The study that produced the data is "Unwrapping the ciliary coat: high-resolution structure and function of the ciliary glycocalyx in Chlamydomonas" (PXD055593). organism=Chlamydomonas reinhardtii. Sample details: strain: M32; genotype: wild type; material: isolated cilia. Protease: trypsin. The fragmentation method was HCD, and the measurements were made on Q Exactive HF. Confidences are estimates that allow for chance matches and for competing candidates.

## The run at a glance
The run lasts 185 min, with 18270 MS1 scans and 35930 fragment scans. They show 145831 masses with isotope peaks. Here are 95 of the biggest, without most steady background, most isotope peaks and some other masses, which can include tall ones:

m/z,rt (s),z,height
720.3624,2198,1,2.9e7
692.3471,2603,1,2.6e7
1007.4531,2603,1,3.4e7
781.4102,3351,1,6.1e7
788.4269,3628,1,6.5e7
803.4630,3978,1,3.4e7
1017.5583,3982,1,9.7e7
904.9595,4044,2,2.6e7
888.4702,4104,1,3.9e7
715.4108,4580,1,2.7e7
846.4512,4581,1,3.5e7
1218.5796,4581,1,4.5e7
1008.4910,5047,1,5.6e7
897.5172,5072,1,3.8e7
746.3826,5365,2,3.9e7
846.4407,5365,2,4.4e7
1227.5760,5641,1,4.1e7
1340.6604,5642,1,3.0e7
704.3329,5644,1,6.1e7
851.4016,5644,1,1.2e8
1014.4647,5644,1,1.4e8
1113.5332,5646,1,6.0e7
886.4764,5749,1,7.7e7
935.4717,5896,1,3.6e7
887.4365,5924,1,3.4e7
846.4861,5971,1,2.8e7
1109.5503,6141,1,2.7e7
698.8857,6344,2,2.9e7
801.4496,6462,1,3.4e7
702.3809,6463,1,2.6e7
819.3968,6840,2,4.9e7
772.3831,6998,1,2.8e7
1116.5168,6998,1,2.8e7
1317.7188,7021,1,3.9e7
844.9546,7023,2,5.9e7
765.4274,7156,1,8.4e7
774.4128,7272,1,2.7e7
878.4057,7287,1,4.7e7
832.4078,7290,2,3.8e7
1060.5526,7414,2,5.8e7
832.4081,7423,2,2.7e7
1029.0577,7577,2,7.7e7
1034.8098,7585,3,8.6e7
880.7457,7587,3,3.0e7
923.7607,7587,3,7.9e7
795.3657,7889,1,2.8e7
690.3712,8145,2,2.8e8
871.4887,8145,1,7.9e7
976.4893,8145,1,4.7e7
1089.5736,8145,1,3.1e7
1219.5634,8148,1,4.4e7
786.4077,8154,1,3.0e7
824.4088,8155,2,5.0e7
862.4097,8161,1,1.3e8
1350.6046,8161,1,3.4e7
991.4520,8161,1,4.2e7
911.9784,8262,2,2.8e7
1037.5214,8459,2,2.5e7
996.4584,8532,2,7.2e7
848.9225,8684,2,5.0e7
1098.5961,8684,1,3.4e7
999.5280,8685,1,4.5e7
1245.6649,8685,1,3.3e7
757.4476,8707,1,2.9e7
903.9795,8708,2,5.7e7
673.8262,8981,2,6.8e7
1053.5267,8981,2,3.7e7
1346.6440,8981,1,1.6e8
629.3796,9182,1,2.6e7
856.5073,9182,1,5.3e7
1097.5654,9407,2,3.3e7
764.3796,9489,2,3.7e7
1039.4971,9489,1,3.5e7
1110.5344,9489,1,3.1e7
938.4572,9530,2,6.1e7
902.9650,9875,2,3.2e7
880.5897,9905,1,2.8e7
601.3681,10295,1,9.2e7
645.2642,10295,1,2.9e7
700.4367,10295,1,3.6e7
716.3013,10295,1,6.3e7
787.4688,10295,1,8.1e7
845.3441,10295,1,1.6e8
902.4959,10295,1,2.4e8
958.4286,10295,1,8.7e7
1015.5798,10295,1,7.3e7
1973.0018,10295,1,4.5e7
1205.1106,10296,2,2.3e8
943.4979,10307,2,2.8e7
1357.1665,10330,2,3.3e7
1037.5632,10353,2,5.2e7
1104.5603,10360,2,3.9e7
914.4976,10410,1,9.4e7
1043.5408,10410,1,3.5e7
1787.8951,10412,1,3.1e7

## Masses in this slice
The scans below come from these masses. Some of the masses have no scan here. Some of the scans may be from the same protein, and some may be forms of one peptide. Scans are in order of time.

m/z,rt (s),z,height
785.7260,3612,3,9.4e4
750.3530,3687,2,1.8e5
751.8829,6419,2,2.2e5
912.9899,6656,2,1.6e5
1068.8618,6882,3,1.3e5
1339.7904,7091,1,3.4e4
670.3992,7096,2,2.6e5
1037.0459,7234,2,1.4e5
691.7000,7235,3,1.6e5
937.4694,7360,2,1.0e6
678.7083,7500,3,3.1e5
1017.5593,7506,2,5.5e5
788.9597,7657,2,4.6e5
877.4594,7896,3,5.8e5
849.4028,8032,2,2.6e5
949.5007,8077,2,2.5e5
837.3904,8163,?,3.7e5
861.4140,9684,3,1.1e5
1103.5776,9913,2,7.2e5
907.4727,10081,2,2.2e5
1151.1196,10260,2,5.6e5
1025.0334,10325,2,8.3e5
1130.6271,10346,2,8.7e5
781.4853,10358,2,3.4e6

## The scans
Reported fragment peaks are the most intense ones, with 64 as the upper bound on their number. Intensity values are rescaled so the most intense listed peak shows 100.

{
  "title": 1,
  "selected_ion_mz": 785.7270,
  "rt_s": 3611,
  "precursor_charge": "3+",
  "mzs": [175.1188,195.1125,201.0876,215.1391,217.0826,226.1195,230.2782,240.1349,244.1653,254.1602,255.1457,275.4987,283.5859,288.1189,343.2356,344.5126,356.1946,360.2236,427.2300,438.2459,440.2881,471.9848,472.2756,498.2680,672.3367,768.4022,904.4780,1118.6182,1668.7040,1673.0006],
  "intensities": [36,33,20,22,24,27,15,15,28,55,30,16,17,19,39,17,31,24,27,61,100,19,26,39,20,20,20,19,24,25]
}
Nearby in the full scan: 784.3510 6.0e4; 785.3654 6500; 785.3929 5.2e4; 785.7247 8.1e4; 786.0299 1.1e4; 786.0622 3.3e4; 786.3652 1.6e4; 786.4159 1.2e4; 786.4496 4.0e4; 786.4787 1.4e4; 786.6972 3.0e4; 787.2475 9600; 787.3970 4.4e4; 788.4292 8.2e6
Assignments:
175.12  y1 +R
356.19  b5
427.23  b6 +A
498.27  b7 +A
768.40  b11
Interpretation: AAAAAAAAAAGAVSNKLGYWFSC(+57.02)R
Confidence: tentative

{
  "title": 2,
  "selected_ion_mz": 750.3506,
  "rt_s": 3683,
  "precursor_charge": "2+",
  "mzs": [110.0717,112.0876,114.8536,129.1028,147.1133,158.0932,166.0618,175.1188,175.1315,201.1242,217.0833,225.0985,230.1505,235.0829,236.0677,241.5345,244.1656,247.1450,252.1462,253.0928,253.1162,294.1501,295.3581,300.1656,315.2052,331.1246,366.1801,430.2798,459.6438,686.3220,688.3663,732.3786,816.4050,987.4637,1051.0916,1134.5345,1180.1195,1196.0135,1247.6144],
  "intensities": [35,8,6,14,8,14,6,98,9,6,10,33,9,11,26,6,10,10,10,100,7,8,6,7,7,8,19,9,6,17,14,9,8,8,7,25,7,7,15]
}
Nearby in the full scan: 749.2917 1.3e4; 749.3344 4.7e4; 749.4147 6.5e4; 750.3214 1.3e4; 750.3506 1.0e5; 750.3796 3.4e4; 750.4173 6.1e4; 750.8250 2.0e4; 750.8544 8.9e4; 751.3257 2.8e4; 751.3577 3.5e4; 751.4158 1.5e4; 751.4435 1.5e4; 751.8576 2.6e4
Assignments:
175.12  y1 +R
430.28  y4 +IAA
688.37  y6 +EE
1134.53  y10
1247.61  y11 +L
253.09  b2 +DH
366.18  b3 +L
158.09  y1-NH3
300.17  y3-NH3
235.08  b2-H2O
225.10  a2
217.08  int(TD)
110.07  H immonium
112.09  R-NH3 immonium
Interpretation: DHLTETDEEIAAR
Confidence: good

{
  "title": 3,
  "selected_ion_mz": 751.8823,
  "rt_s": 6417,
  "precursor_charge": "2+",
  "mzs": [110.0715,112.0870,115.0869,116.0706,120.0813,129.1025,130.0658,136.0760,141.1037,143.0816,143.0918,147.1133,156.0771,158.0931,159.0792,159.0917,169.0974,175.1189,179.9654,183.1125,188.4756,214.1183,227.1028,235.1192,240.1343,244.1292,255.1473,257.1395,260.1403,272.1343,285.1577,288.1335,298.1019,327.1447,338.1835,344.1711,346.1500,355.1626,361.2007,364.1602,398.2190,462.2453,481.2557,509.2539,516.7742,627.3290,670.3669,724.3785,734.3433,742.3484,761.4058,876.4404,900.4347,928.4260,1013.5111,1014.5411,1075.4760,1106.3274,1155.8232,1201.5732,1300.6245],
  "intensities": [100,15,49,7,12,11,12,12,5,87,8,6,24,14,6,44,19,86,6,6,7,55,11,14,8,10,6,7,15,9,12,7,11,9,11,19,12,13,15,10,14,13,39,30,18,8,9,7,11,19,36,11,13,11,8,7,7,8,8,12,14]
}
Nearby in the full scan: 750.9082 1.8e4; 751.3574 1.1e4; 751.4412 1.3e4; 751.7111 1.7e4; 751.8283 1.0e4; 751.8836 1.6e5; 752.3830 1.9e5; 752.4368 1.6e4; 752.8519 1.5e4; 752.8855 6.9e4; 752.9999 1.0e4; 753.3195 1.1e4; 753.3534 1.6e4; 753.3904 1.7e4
Assignments:
175.12  y1 +R
361.20  y2 +W
462.25  y3 +T
761.41  y5 +WI
876.44  y6 +D
516.77  y7^2 +R
143.08  b2 +AA
214.12  b3 +A
285.16  b4 +A
627.33  b7 +ADR
742.35  b8 +D
928.43  b9 +W
158.09  y1-NH3
344.17  y2-NH3
1014.54  y7-H2O
1201.57  y9-NH3
338.18  b5-H2O
115.09  a2
900.43  a9
260.14  int(TW-CO)
272.13  int(DR)
288.13  int(TW)
112.09  R-NH3 immonium
159.09  W immonium
Interpretation: AAAAADRDWITWR
Confidence: firm

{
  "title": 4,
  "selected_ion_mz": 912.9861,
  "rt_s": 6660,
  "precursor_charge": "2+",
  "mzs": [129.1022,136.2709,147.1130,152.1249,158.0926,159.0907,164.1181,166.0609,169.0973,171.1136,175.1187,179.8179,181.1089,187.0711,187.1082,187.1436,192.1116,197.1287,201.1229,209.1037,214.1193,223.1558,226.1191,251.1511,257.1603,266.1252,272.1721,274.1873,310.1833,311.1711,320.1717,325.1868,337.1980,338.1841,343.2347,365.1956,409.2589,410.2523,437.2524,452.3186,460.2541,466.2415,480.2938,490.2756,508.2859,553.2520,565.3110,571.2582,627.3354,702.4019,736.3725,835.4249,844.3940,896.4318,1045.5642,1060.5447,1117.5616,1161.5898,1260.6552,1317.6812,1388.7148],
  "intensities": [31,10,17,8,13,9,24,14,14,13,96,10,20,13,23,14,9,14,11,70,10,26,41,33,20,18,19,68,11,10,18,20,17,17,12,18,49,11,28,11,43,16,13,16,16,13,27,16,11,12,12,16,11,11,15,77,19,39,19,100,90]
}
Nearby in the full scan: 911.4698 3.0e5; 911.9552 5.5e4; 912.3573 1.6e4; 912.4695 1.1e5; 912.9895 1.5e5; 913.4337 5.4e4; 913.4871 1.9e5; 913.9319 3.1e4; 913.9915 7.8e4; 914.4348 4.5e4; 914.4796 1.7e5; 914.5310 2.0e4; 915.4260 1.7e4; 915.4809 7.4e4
Assignments:
175.12  y1 +R
274.19  y2 +V
460.25  y4 +GE
736.37  y6 +FE
835.42  y7 +V
1060.54  y9 +PQ
1161.59  y10 +T
1260.66  y11 +V
1317.68  y12 +G
1388.71  y13 +A
187.11  b2 +VS
437.25  b4 +LH
508.29  b5 +A
565.31  b6 +G
158.09  y1-NH3
257.16  y2-NH3
169.10  b2-H2O
490.28  b5-H2O
409.26  a4
480.29  a5
181.11  int(HA-CO)
187.07  int(EG)
201.12  int(SL)
209.10  int(HA)
223.16  int(LH-CO)
226.12  int(PQ)
251.15  int(LH)
266.13  int(HAG)
320.17  int(SLH-H2O)
325.19  int(PQV)
338.18  int(SLH)
365.20  int(HAGV)
Interpretation: VSLHAGVTPQVFEGEVR
Confidence: firm

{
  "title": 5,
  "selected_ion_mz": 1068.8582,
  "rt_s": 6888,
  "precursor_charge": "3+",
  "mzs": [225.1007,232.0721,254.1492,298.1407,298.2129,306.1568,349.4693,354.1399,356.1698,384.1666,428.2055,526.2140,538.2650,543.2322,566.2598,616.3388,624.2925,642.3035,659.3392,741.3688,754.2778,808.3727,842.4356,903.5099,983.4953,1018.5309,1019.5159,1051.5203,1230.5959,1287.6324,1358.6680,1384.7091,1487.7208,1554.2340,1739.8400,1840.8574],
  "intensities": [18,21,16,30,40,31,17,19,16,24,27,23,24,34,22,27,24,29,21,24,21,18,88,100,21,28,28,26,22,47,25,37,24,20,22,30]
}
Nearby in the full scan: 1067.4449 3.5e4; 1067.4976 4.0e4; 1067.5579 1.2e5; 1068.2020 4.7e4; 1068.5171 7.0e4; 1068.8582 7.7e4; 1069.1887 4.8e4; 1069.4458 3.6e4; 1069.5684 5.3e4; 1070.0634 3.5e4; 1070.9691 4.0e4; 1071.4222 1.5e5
Assignments:
903.51  y9
1018.53  y10 +D
1230.60  y12 +PD
1287.63  y13 +G
1358.67  y14 +A
1487.72  y15 +E
1840.86  y18 +THD
543.23  b5
642.30  b6 +V
741.37  b7 +V
526.21  b5-NH3
624.29  b6-H2O
254.15  int(VGP)
306.16  int(PAH)
354.14  int(THD)
356.17  int(AHF)
Interpretation: FGNHSVVPAHFAVTHDEAGPDDGVFTVGPAR with an M+1 precursor
Confidence: good

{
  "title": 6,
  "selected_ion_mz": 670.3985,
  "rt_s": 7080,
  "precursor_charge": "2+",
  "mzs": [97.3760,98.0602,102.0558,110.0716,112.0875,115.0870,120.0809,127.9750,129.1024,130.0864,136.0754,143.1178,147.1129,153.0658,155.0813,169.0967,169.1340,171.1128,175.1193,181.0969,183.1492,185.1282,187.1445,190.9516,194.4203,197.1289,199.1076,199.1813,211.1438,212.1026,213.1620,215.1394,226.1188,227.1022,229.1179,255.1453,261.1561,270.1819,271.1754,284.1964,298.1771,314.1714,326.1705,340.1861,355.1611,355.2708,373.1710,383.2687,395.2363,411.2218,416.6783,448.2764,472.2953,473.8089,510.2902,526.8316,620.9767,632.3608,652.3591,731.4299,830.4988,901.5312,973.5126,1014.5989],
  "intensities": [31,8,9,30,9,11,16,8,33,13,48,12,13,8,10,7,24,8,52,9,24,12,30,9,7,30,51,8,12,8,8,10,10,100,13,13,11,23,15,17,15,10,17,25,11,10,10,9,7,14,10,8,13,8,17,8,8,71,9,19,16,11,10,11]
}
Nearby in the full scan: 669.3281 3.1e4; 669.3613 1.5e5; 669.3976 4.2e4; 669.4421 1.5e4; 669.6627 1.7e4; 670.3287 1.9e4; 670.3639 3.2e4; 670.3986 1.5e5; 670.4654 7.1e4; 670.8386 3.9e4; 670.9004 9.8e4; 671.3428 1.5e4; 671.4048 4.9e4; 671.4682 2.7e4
Assignments:
147.11  y1 +K
448.28  y4 +TSL
632.36  y6 +PS
731.43  y7 +V
830.50  y8 +V
901.53  y9 +A
197.13  b2 +VP
326.17  b3 +E
510.29  b5 +LA
129.10  y1-H2O
130.09  y1-NH3
169.13  a2
298.18  a3
270.18  int(AVV)
284.20  int(LAV)
314.17  int(ELA)
340.19  int(PEL)
373.17  int(PSTS)
411.22  int(PELA)
102.06  E immonium
Interpretation: VPELAVVPSTSLK
Confidence: firm

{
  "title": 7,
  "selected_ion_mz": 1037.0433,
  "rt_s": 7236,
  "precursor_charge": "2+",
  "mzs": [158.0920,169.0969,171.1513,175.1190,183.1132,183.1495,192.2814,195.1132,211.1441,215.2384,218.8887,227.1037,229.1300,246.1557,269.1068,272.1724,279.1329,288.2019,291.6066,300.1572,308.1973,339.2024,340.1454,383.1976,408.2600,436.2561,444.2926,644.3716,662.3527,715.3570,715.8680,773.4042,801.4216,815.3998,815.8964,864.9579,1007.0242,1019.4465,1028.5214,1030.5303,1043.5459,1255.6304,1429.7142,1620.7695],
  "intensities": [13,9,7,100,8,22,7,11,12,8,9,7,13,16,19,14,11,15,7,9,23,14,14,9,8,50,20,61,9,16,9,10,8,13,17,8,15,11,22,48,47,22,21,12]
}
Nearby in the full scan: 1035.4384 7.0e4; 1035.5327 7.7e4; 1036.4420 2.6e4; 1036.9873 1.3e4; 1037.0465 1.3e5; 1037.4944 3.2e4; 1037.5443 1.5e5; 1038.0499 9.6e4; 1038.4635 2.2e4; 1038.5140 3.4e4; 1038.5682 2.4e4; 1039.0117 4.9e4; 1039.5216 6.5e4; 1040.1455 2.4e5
Assignments:
175.12  y1 +R
246.16  y2 +A
444.29  y4 +VV
644.37  y6 +AE
1043.55  y10
1255.63  y12 +PD
195.11  b2 +PP
308.20  b3 +I
436.26  b4 +Q
662.35  b6 +PE
1030.53  b9 +RPD
1429.71  b13
715.36  b13^2
815.40  b15^2 +AE
158.09  y1-NH3
229.13  y2-NH3
801.42  b7-NH3
408.26  a4
1028.52  parent-NH3^2
183.15  int(PI-CO)
211.14  int(PI)
227.10  int(PE)
300.16  int(LDA)
339.20  int(PIQ)
815.90  b15^2 iso1
Interpretation: PPIQPERPDGNLDAEVVAR
Confidence: firm

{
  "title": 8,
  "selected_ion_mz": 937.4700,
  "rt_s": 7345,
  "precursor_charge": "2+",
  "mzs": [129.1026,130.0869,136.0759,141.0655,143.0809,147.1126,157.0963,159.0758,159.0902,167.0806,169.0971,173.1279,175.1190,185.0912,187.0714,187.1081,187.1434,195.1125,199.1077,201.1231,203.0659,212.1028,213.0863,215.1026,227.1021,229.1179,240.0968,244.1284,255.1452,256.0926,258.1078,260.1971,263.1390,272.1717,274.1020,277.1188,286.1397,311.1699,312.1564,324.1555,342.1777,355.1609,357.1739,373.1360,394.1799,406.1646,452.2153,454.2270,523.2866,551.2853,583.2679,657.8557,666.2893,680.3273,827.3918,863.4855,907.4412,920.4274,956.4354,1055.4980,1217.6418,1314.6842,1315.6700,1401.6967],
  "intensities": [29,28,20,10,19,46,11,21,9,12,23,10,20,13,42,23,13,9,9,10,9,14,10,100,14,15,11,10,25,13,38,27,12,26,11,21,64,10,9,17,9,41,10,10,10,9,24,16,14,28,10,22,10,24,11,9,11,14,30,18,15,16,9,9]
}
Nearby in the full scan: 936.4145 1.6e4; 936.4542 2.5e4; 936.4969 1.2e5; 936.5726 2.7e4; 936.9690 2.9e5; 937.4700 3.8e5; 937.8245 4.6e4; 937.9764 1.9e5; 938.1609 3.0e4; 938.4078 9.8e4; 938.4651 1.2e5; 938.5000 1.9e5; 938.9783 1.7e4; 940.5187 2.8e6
Assignments:
147.11  y1 +K
260.20  y2 +I
863.49  y7
1217.64  y10 +PEQ
1314.68  y11 +P
657.86  y11^2
215.10  b2 +VD
286.14  b3 +A
357.17  b4 +A
129.10  y1-H2O
130.09  y1-NH3
187.11  a2
256.09  int(ADS-H2O)
258.11  int(DAA)
274.10  int(ADS)
324.16  int(PPE)
355.16  int(PEQ)
373.14  int(DAAD)
452.22  int(PPEQ)
454.23  int(PEQV)
551.29  int(PPEQV)
583.27  int(PEQVE)
680.33  int(PPEQVE)
Interpretation: VDAADSPPEQVEFEVIK with an M+1 precursor
Confidence: firm

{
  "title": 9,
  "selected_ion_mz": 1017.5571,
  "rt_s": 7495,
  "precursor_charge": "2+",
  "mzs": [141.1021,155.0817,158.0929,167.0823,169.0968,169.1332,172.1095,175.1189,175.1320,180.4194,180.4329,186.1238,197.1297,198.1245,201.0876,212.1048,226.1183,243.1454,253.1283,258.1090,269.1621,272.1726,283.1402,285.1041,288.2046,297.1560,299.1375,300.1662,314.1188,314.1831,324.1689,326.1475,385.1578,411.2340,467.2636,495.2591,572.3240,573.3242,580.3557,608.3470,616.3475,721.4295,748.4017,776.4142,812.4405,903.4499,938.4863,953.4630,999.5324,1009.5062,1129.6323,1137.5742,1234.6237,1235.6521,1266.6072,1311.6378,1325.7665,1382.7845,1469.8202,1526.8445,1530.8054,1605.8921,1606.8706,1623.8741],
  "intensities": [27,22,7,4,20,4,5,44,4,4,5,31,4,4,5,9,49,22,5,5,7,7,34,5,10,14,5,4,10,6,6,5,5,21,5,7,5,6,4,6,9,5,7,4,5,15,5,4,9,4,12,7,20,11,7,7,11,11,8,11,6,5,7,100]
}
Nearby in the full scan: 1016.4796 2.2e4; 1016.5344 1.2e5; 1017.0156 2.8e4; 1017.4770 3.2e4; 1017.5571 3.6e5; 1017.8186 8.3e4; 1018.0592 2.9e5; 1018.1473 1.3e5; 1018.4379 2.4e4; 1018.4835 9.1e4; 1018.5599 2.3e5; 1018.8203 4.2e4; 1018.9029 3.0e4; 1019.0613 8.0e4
Assignments:
175.12  y1 +R
616.35  y5
903.45  y8 +SAE
1129.63  y10 +LL
1325.77  y12 +PV
1382.78  y13 +G
1469.82  y14 +S
1526.84  y15 +G
1623.87  y16 +P
812.44  y16^2
169.10  b2 +PA
226.12  b3 +G
283.14  b4 +G
411.23  b5 +K
158.09  y1-NH3
1606.87  y16-NH3
141.10  a2
198.12  a3
155.08  int(PG)
169.13  int(PV-CO)
186.12  int(GK)
197.13  int(PV)
201.09  int(AE)
243.15  int(GGK)
258.11  int(EQ)
299.14  int(PGSG)
314.18  int(AGGK)
495.26  int(PGSGPV)
Interpretation: PAGGKPGSGPVLLSAEQLAER
Confidence: firm

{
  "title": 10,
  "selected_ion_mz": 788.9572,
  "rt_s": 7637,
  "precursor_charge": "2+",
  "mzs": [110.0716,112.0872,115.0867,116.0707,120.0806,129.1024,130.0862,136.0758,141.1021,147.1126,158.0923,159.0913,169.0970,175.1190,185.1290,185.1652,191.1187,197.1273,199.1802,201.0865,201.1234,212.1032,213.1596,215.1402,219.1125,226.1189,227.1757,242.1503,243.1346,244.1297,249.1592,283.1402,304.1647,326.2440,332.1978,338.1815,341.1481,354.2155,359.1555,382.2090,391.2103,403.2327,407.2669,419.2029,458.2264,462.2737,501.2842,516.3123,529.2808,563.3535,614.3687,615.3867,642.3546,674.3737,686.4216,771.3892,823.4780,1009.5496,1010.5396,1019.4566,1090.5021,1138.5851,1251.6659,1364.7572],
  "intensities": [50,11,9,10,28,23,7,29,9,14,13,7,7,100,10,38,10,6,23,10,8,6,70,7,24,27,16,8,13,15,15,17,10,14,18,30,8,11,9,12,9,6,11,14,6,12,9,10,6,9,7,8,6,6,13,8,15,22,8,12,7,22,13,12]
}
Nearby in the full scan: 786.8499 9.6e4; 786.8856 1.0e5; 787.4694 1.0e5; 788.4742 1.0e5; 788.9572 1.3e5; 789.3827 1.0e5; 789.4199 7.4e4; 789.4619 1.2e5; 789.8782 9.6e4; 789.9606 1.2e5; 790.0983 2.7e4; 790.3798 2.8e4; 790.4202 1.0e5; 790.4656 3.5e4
Assignments:
175.12  y1 +R
403.23  y3 +LD
516.31  y4 +L
615.39  y5 +V
686.42  y6 +A
823.48  y7 +H
1009.55  y9 +GE
1138.59  y10 +E
1251.67  y11 +L
1364.76  y12 +L
213.16  b2 +VL
326.24  b3 +L
158.09  y1-NH3
674.37  y12-NH3^2
185.17  a2
199.18  int(LL-CO)
215.14  int(LE-CO)
227.18  int(LL)
243.13  int(LE)
110.07  H immonium
112.09  R-NH3 immonium
Interpretation: VLLLEGEHAVLLDR
Confidence: firm

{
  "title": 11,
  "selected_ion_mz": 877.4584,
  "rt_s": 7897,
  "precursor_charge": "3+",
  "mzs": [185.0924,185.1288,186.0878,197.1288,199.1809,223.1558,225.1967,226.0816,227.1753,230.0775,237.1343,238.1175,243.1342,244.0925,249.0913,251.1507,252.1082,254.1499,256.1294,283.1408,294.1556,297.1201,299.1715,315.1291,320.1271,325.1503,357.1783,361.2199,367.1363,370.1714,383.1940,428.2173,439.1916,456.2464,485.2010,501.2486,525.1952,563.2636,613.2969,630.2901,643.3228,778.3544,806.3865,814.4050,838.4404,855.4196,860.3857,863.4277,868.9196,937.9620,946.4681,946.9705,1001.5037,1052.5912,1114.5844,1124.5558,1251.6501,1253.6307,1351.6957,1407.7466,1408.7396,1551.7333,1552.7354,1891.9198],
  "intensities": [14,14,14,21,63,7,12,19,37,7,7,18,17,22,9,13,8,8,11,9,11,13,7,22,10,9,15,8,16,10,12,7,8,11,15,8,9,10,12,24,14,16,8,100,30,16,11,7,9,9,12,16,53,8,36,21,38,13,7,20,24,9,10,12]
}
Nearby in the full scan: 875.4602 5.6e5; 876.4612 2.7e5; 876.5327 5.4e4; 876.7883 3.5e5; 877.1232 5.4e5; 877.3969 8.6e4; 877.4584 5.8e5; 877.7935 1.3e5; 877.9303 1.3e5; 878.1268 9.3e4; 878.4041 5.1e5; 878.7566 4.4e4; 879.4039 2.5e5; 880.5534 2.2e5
Assignments:
838.44  y8
1001.50  y9 +Y
501.25  y9^2
1114.58  y10 +L
1251.65  y11 +H
1407.75  y13 +GV
1891.92  y18
946.47  y18^2
227.18  b2 +LL
937.96  y18-NH3^2
199.18  a2
238.12  int(PSA-H2O)
256.13  int(PSA)
283.14  int(NAP)
294.16  int(GVH)
297.12  int(ENA-H2O)
315.13  int(ENA)
357.18  int(LEN)
370.17  int(PSAN)
485.20  int(PSAND)
946.97  y18^2 iso1
1408.74  y13 iso1
Interpretation: LLENAPVPSANDGVHLYGTSFATVR with an M+2 precursor
Confidence: fair
Other candidates: LLEN(+0.98)APVPSANDGVHLYGTSFATVR with an M+1 precursor - speculative

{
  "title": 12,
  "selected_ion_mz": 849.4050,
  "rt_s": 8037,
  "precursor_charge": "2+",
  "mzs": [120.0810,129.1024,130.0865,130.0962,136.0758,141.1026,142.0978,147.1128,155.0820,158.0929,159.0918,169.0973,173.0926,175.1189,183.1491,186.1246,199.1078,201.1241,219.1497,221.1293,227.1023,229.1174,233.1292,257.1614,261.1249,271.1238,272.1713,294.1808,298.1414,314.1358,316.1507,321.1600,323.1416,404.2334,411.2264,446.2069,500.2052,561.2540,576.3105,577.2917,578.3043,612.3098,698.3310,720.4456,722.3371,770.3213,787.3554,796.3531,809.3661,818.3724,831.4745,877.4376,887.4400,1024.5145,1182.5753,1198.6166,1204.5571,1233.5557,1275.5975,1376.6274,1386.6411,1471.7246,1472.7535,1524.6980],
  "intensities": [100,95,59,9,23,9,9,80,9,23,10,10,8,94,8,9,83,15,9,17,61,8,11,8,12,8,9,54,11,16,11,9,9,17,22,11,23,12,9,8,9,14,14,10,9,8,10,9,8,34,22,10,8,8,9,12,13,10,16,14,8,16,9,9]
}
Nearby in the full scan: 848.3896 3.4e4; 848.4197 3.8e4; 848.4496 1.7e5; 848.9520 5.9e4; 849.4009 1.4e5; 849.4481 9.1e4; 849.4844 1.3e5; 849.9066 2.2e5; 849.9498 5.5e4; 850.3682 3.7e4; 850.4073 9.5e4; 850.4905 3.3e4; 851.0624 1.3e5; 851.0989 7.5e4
Assignments:
147.11  y1 +K
294.18  y2 +F
1198.62  y10
1471.72  y13 +SAD
227.10  b2 +PE
314.14  b3 +S
500.21  b5 +AD
787.36  b7 +MR
129.10  y1-H2O
130.09  y1-NH3
576.31  y5-H2O
577.29  y5-NH3
770.32  b7-NH3
1386.64  b13-H2O
199.11  a2
155.08  int(AT-H2O)
173.09  int(AT)
233.13  int(PY-CO)
261.12  int(PY)
446.21  int(PYGQ)
120.08  F immonium
136.08  Y immonium
Interpretation: PESADMRPYGQATFK
Confidence: fair

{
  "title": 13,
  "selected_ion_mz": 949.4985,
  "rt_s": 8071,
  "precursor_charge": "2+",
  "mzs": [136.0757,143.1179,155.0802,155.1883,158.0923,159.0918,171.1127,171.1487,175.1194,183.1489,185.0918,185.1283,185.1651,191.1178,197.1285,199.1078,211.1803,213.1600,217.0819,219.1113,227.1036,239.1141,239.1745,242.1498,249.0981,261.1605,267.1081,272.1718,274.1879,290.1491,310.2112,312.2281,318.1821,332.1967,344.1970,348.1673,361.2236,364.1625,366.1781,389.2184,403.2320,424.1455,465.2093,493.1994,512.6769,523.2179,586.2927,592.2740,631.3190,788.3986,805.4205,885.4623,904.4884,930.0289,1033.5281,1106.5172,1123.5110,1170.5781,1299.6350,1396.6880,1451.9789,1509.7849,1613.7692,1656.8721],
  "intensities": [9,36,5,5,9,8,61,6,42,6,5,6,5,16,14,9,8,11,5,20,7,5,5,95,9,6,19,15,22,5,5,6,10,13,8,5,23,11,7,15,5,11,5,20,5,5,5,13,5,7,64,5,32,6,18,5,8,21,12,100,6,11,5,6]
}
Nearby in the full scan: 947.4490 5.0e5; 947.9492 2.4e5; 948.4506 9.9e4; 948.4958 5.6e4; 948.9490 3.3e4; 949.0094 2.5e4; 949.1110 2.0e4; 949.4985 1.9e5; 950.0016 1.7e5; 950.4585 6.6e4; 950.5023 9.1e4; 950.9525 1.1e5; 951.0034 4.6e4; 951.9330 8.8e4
Assignments:
175.12  y1 +R
274.19  y2 +V
403.23  y3 +E
805.42  y7
904.49  y8 +V
1033.53  y9 +E
1299.64  y11 +EH
1396.69  y12 +P
171.11  b2 +AV
242.15  b3 +A
389.22  b4 +F
158.09  y1-NH3
788.40  y7-NH3
143.12  a2
361.22  a4
185.09  int(PS)
191.12  int(AF-CO)
197.13  int(VP)
199.11  int(PE-CO)
219.11  int(AF)
227.10  int(PE)
239.11  int(EH-CO)
249.10  int(EH-H2O)
261.16  int(FL)
267.11  int(EH)
318.18  int(VAF)
332.20  int(AFL)
348.17  int(HEV-H2O)
364.16  int(PEH)
366.18  int(HEV)
592.27  int(PEHEV)
Interpretation: AVAFLPEHEVPSFAEVR
Confidence: firm

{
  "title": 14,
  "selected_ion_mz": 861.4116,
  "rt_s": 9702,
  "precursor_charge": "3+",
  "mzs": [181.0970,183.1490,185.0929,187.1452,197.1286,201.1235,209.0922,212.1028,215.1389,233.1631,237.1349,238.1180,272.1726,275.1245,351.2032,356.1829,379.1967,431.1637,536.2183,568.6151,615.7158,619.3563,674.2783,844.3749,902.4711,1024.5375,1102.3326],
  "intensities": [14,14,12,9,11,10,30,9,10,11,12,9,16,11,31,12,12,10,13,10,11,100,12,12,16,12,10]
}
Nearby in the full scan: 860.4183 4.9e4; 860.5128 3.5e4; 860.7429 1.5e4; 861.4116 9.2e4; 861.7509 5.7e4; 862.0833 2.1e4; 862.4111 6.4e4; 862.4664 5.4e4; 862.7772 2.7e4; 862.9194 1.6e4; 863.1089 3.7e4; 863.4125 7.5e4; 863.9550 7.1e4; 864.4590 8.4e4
Assignments:
619.36  y5
902.47  y8 +APD
209.09  b2 +(-17.03)-QP
379.20  b4 +GL
181.10  a2
238.12  a3
351.20  a4
185.09  int(PS)
237.13  int(VH)
275.12  int(HH)
Interpretation: (-17.03)-QPGLFDEWVHHVHDAPDPSFIR
Confidence: tentative

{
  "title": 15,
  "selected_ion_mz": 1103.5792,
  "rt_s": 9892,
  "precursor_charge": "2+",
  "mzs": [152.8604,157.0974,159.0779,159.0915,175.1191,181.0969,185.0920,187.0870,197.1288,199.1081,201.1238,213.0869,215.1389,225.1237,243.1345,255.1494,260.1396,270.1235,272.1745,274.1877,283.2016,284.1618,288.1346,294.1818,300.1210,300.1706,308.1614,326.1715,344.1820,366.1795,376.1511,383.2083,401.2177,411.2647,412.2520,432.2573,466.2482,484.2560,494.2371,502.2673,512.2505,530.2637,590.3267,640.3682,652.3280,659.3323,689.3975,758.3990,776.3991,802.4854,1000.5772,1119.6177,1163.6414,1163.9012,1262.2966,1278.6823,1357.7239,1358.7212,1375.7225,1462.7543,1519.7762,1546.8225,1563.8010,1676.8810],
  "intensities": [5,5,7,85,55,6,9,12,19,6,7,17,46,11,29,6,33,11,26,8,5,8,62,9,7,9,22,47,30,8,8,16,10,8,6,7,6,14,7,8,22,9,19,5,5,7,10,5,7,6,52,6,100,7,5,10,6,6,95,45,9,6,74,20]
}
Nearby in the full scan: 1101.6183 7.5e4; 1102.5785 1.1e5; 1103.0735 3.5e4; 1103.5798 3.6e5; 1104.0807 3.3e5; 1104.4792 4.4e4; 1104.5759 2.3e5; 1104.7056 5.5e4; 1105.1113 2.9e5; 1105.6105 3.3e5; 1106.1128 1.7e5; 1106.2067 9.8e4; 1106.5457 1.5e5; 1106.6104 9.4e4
Assignments:
175.12  y1 +R
274.19  y2 +V
432.26  y4 +AS
590.33  y6 +SA
689.40  y7 +V
802.49  y8 +L
1000.58  y10 +PT
1163.64  y11 +Y
1375.72  y13 +PD
1462.75  y14 +S
1563.80  y15 +T
1676.88  y16 +L
243.13  b2 +EI
344.18  b3 +T
530.26  b4 +W
1357.72  y13-H2O
225.12  b2-H2O
326.17  b3-H2O
512.25  b4-H2O
215.14  a2
502.27  a4
157.10  int(SP-CO)
159.08  int(SA)
181.10  int(PT-H2O)
185.09  int(SP)
199.11  int(PT)
213.09  int(PD)
260.14  int(TW-CO)
270.12  int(TW-H2O)
272.17  int(WL-CO)
288.13  int(TW)
300.12  int(SPD)
300.17  int(WL)
376.15  int(PDY)
383.21  int(ITW-H2O)
401.22  int(ITW)
159.09  W immonium
1358.72  y13-H2O iso1
Interpretation: EITWLTSPDYPTLVSAASVR
Confidence: firm

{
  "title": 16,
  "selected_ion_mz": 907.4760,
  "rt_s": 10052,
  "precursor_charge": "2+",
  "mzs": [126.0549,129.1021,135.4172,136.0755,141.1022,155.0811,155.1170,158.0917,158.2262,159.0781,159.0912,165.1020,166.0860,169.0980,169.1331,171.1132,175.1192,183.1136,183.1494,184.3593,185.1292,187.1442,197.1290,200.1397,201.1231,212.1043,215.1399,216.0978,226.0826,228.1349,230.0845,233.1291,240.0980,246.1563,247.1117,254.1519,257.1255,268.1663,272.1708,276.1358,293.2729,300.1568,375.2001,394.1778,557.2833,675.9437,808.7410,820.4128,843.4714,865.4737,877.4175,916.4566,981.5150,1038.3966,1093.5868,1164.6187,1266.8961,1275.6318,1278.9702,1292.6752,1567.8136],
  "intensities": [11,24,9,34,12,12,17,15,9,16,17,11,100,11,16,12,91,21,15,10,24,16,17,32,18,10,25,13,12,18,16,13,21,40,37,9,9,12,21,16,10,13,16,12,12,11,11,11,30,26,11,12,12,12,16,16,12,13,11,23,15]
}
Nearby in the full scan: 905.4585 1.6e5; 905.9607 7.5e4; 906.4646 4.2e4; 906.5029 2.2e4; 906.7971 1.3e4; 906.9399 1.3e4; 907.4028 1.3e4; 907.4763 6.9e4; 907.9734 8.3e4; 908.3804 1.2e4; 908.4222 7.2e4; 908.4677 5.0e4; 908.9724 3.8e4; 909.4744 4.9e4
Assignments:
175.12  y1 +R
246.16  y2 +A
375.20  y3 +E
865.47  y7
1093.59  y9 +LD
1164.62  y10 +A
1292.68  y11 +Q
1567.81  y13 +FQ
247.11  b2 +VM(+15.99)
394.18  b3 +F
158.09  y1-NH3
183.11  b2-CH4SO
300.16  int(ALD)
136.08  Y immonium
Interpretation: VM(+15.99)FQQALDYLTLEAR
Confidence: good

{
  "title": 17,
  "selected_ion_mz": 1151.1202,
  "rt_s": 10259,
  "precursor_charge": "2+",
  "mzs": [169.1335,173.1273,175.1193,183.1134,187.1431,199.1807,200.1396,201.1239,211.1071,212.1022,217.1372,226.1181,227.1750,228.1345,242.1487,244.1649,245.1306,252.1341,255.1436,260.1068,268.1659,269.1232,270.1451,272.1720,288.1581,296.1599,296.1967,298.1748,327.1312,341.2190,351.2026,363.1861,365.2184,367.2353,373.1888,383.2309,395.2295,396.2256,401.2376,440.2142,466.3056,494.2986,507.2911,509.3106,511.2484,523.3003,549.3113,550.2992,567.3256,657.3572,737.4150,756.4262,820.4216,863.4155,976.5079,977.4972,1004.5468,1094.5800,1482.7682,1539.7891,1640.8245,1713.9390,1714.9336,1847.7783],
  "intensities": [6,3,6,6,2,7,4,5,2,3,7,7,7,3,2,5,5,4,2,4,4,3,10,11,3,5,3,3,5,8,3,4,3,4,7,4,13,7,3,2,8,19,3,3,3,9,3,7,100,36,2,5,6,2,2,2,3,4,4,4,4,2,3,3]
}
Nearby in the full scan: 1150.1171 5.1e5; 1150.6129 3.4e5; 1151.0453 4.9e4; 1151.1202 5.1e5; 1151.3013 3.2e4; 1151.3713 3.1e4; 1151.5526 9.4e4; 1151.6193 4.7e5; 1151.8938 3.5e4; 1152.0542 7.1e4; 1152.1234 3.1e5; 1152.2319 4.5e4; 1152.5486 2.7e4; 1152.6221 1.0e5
Assignments:
175.12  y1 +R
272.17  y2 +P
567.33  y5 +PPT
1094.58  y10
1482.77  y13 +PQY
1539.79  y14 +G
1640.82  y15 +T
227.18  b2 +LL
401.24  b4 +SS
255.14  y2-NH3
549.31  y5-H2O
550.30  y5-NH3
296.20  b3-H2O
383.23  b4-H2O
199.18  a2
270.15  int(LSS-H2O)
288.16  int(LSS)
296.16  int(PPT)
Interpretation: LLSSLFTGPQYGLLEDPPTPR
Confidence: good

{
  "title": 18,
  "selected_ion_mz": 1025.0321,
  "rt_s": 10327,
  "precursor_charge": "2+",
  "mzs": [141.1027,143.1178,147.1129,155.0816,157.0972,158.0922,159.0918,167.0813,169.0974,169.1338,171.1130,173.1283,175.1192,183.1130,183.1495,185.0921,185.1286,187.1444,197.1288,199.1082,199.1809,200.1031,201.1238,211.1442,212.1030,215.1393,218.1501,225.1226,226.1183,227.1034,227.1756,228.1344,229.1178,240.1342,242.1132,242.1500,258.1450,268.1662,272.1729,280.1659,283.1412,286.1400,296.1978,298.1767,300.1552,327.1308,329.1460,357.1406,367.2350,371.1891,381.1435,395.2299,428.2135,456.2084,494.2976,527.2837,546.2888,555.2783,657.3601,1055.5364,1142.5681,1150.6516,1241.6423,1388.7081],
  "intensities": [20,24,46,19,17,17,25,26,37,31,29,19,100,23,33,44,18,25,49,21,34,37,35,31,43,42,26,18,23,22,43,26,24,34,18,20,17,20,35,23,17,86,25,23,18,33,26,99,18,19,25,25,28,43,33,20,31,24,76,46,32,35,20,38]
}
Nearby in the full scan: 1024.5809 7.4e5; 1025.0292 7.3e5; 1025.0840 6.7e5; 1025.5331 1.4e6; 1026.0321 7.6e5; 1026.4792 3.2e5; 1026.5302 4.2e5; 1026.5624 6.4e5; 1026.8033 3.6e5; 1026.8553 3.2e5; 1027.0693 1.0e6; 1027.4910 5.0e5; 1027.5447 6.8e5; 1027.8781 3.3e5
Assignments:
175.12  y1 +R
546.29  y4 +ELE
1055.54  y9
1142.57  y10 +S
1241.64  y11 +V
1388.71  y12 +F
229.12  b2 +ID
286.14  b3 +G
158.09  y1-NH3
201.12  a2
258.15  a3
280.17  int(PSL-H2O)
298.18  int(PSL)
395.23  int(PPSL)
Interpretation: IDGLYVFVSPPSLDELER
Confidence: good

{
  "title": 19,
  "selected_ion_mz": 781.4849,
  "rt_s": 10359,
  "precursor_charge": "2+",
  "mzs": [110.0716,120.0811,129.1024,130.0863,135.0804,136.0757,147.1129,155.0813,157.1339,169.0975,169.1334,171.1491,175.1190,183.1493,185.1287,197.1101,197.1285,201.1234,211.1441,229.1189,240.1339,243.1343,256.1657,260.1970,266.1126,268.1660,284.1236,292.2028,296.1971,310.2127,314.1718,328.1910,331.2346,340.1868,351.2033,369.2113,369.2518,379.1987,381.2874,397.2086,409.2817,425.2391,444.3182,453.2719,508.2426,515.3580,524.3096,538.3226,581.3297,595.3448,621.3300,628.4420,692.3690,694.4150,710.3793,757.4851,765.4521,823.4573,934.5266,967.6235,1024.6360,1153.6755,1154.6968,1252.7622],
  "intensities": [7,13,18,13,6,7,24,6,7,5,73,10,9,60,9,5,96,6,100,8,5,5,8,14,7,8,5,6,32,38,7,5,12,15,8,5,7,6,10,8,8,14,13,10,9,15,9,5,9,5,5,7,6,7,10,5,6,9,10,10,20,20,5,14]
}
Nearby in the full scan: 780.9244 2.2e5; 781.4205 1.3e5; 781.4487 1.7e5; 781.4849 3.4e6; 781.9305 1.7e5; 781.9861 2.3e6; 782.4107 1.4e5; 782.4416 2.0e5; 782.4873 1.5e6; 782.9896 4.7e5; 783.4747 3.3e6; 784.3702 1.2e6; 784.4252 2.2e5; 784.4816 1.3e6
Assignments:
147.11  y1 +K
260.20  y2 +L
331.23  y3 +A
444.32  y4 +L
515.36  y5 +A
628.44  y6 +L
757.49  y7 +E
967.62  y9 +PL
1024.64  y10 +G
1153.68  y11 +E
1252.76  y12 +V
211.14  b2 +LP
310.21  b3 +V
409.28  b4 +V
538.32  b5 +E
595.34  b6 +G
934.53  b9 +PLE
129.10  y1-H2O
130.09  y1-NH3
292.20  b3-H2O
183.15  a2
381.29  a4
155.08  int(GP)
157.13  int(LA-CO)
169.13  int(PV-CO)
185.13  int(LA)
197.13  int(PV)
201.12  int(VE-CO)
229.12  int(VE)
243.13  int(LE)
256.17  int(ALA)
266.11  int(EGP-H2O)
268.17  int(GPL)
284.12  int(EGP)
296.20  int(PVV)
314.17  int(ELA)
340.19  int(PLE)
369.25  int(LALA)
397.21  int(EGPL)
425.24  int(PVVE)
453.27  int(PLEL)
524.31  int(PLELA)
Interpretation: LPVVEGPLELALALK
Confidence: firm

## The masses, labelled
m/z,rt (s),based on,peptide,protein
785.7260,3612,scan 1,AAAAAAAAAAGAVSNKLGYWFSC(+57.02)R (only a guess),"CFAP65, if the peptide is right"
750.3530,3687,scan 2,DHLTETDEEIAAR,adenylate kinase (A0A2K3D425)
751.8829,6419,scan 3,AAAAADRDWITWR,CFAP65
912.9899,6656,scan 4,VSLHAGVTPQVFEGEVR,CFAP65
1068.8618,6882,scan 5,FGNHSVVPAHFAVTHDEAGPDDGVFTVGPAR with an M+1 precursor,CFAP65
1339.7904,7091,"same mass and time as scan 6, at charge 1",VPELAVVPSTSLK,adenylate kinase (A0A2K3D425)
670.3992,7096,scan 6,VPELAVVPSTSLK,adenylate kinase (A0A2K3D425)
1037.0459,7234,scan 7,PPIQPERPDGNLDAEVVAR,adenylate kinase (A0A2K3D425)
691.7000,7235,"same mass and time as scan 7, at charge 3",PPIQPERPDGNLDAEVVAR,adenylate kinase (A0A2K3D425)
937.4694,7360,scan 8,VDAADSPPEQVEFEVIK with an M+1 precursor,adenylate kinase (A0A2K3D425)
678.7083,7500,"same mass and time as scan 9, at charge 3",PAGGKPGSGPVLLSAEQLAER,adenylate kinase (A0A2K3D425)
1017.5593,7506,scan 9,PAGGKPGSGPVLLSAEQLAER,adenylate kinase (A0A2K3D425)
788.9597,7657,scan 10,VLLLEGEHAVLLDR,adenylate kinase (A0A2K3D425)
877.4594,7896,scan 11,LLENAPVPSANDGVHLYGTSFATVR with an M+2 precursor (uncertain),adenylate kinase (A0A2K3D425)
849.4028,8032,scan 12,PESADMRPYGQATFK (uncertain),"CFAP65, if the peptide is right"
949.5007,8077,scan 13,AVAFLPEHEVPSFAEVR,CFAP65
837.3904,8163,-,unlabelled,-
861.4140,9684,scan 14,(-17.03)-QPGLFDEWVHHVHDAPDPSFIR (uncertain),"adenylate kinase (A0A2K3D425), if the peptide is right"
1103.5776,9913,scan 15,EITWLTSPDYPTLVSAASVR,adenylate kinase (A0A2K3D425)
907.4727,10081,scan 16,VM(+15.99)FQQALDYLTLEAR,adenylate kinase (A0A2K3D425)
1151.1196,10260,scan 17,LLSSLFTGPQYGLLEDPPTPR,adenylate kinase (A0A2K3D425)
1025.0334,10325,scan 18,IDGLYVFVSPPSLDELER,adenylate kinase (A0A2K3D425)
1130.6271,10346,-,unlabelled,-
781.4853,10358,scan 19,LPVVEGPLELALALK,adenylate kinase (A0A2K3D425)

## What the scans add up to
- Scans 2, 6, 7, 8, 9, 10, 11, 15, 16, 17, 18 and 19: 12 peptides of adenylate kinase (CHLRE_12g519950v5, A0A2K3D425). These scans cover residues 370-394, 421-438, 594-610, 713-725, 1345-1358, 1384-1402, 1447-1474, 1556-1576, 1701-1715, 2188-2207 and 2417-2437 of its 2540 residues. Scan 14 may belong here too.
- Scans 3, 4, 5 and 13: 4 peptides of Cilia- and flagella-associated protein 65 (CFAP65, A8JFU2). These scans cover residues 261-291, 1418-1430, 1551-1567 and 1990-2006 of its 2118 residues. Scans 1 and 12 may belong here too.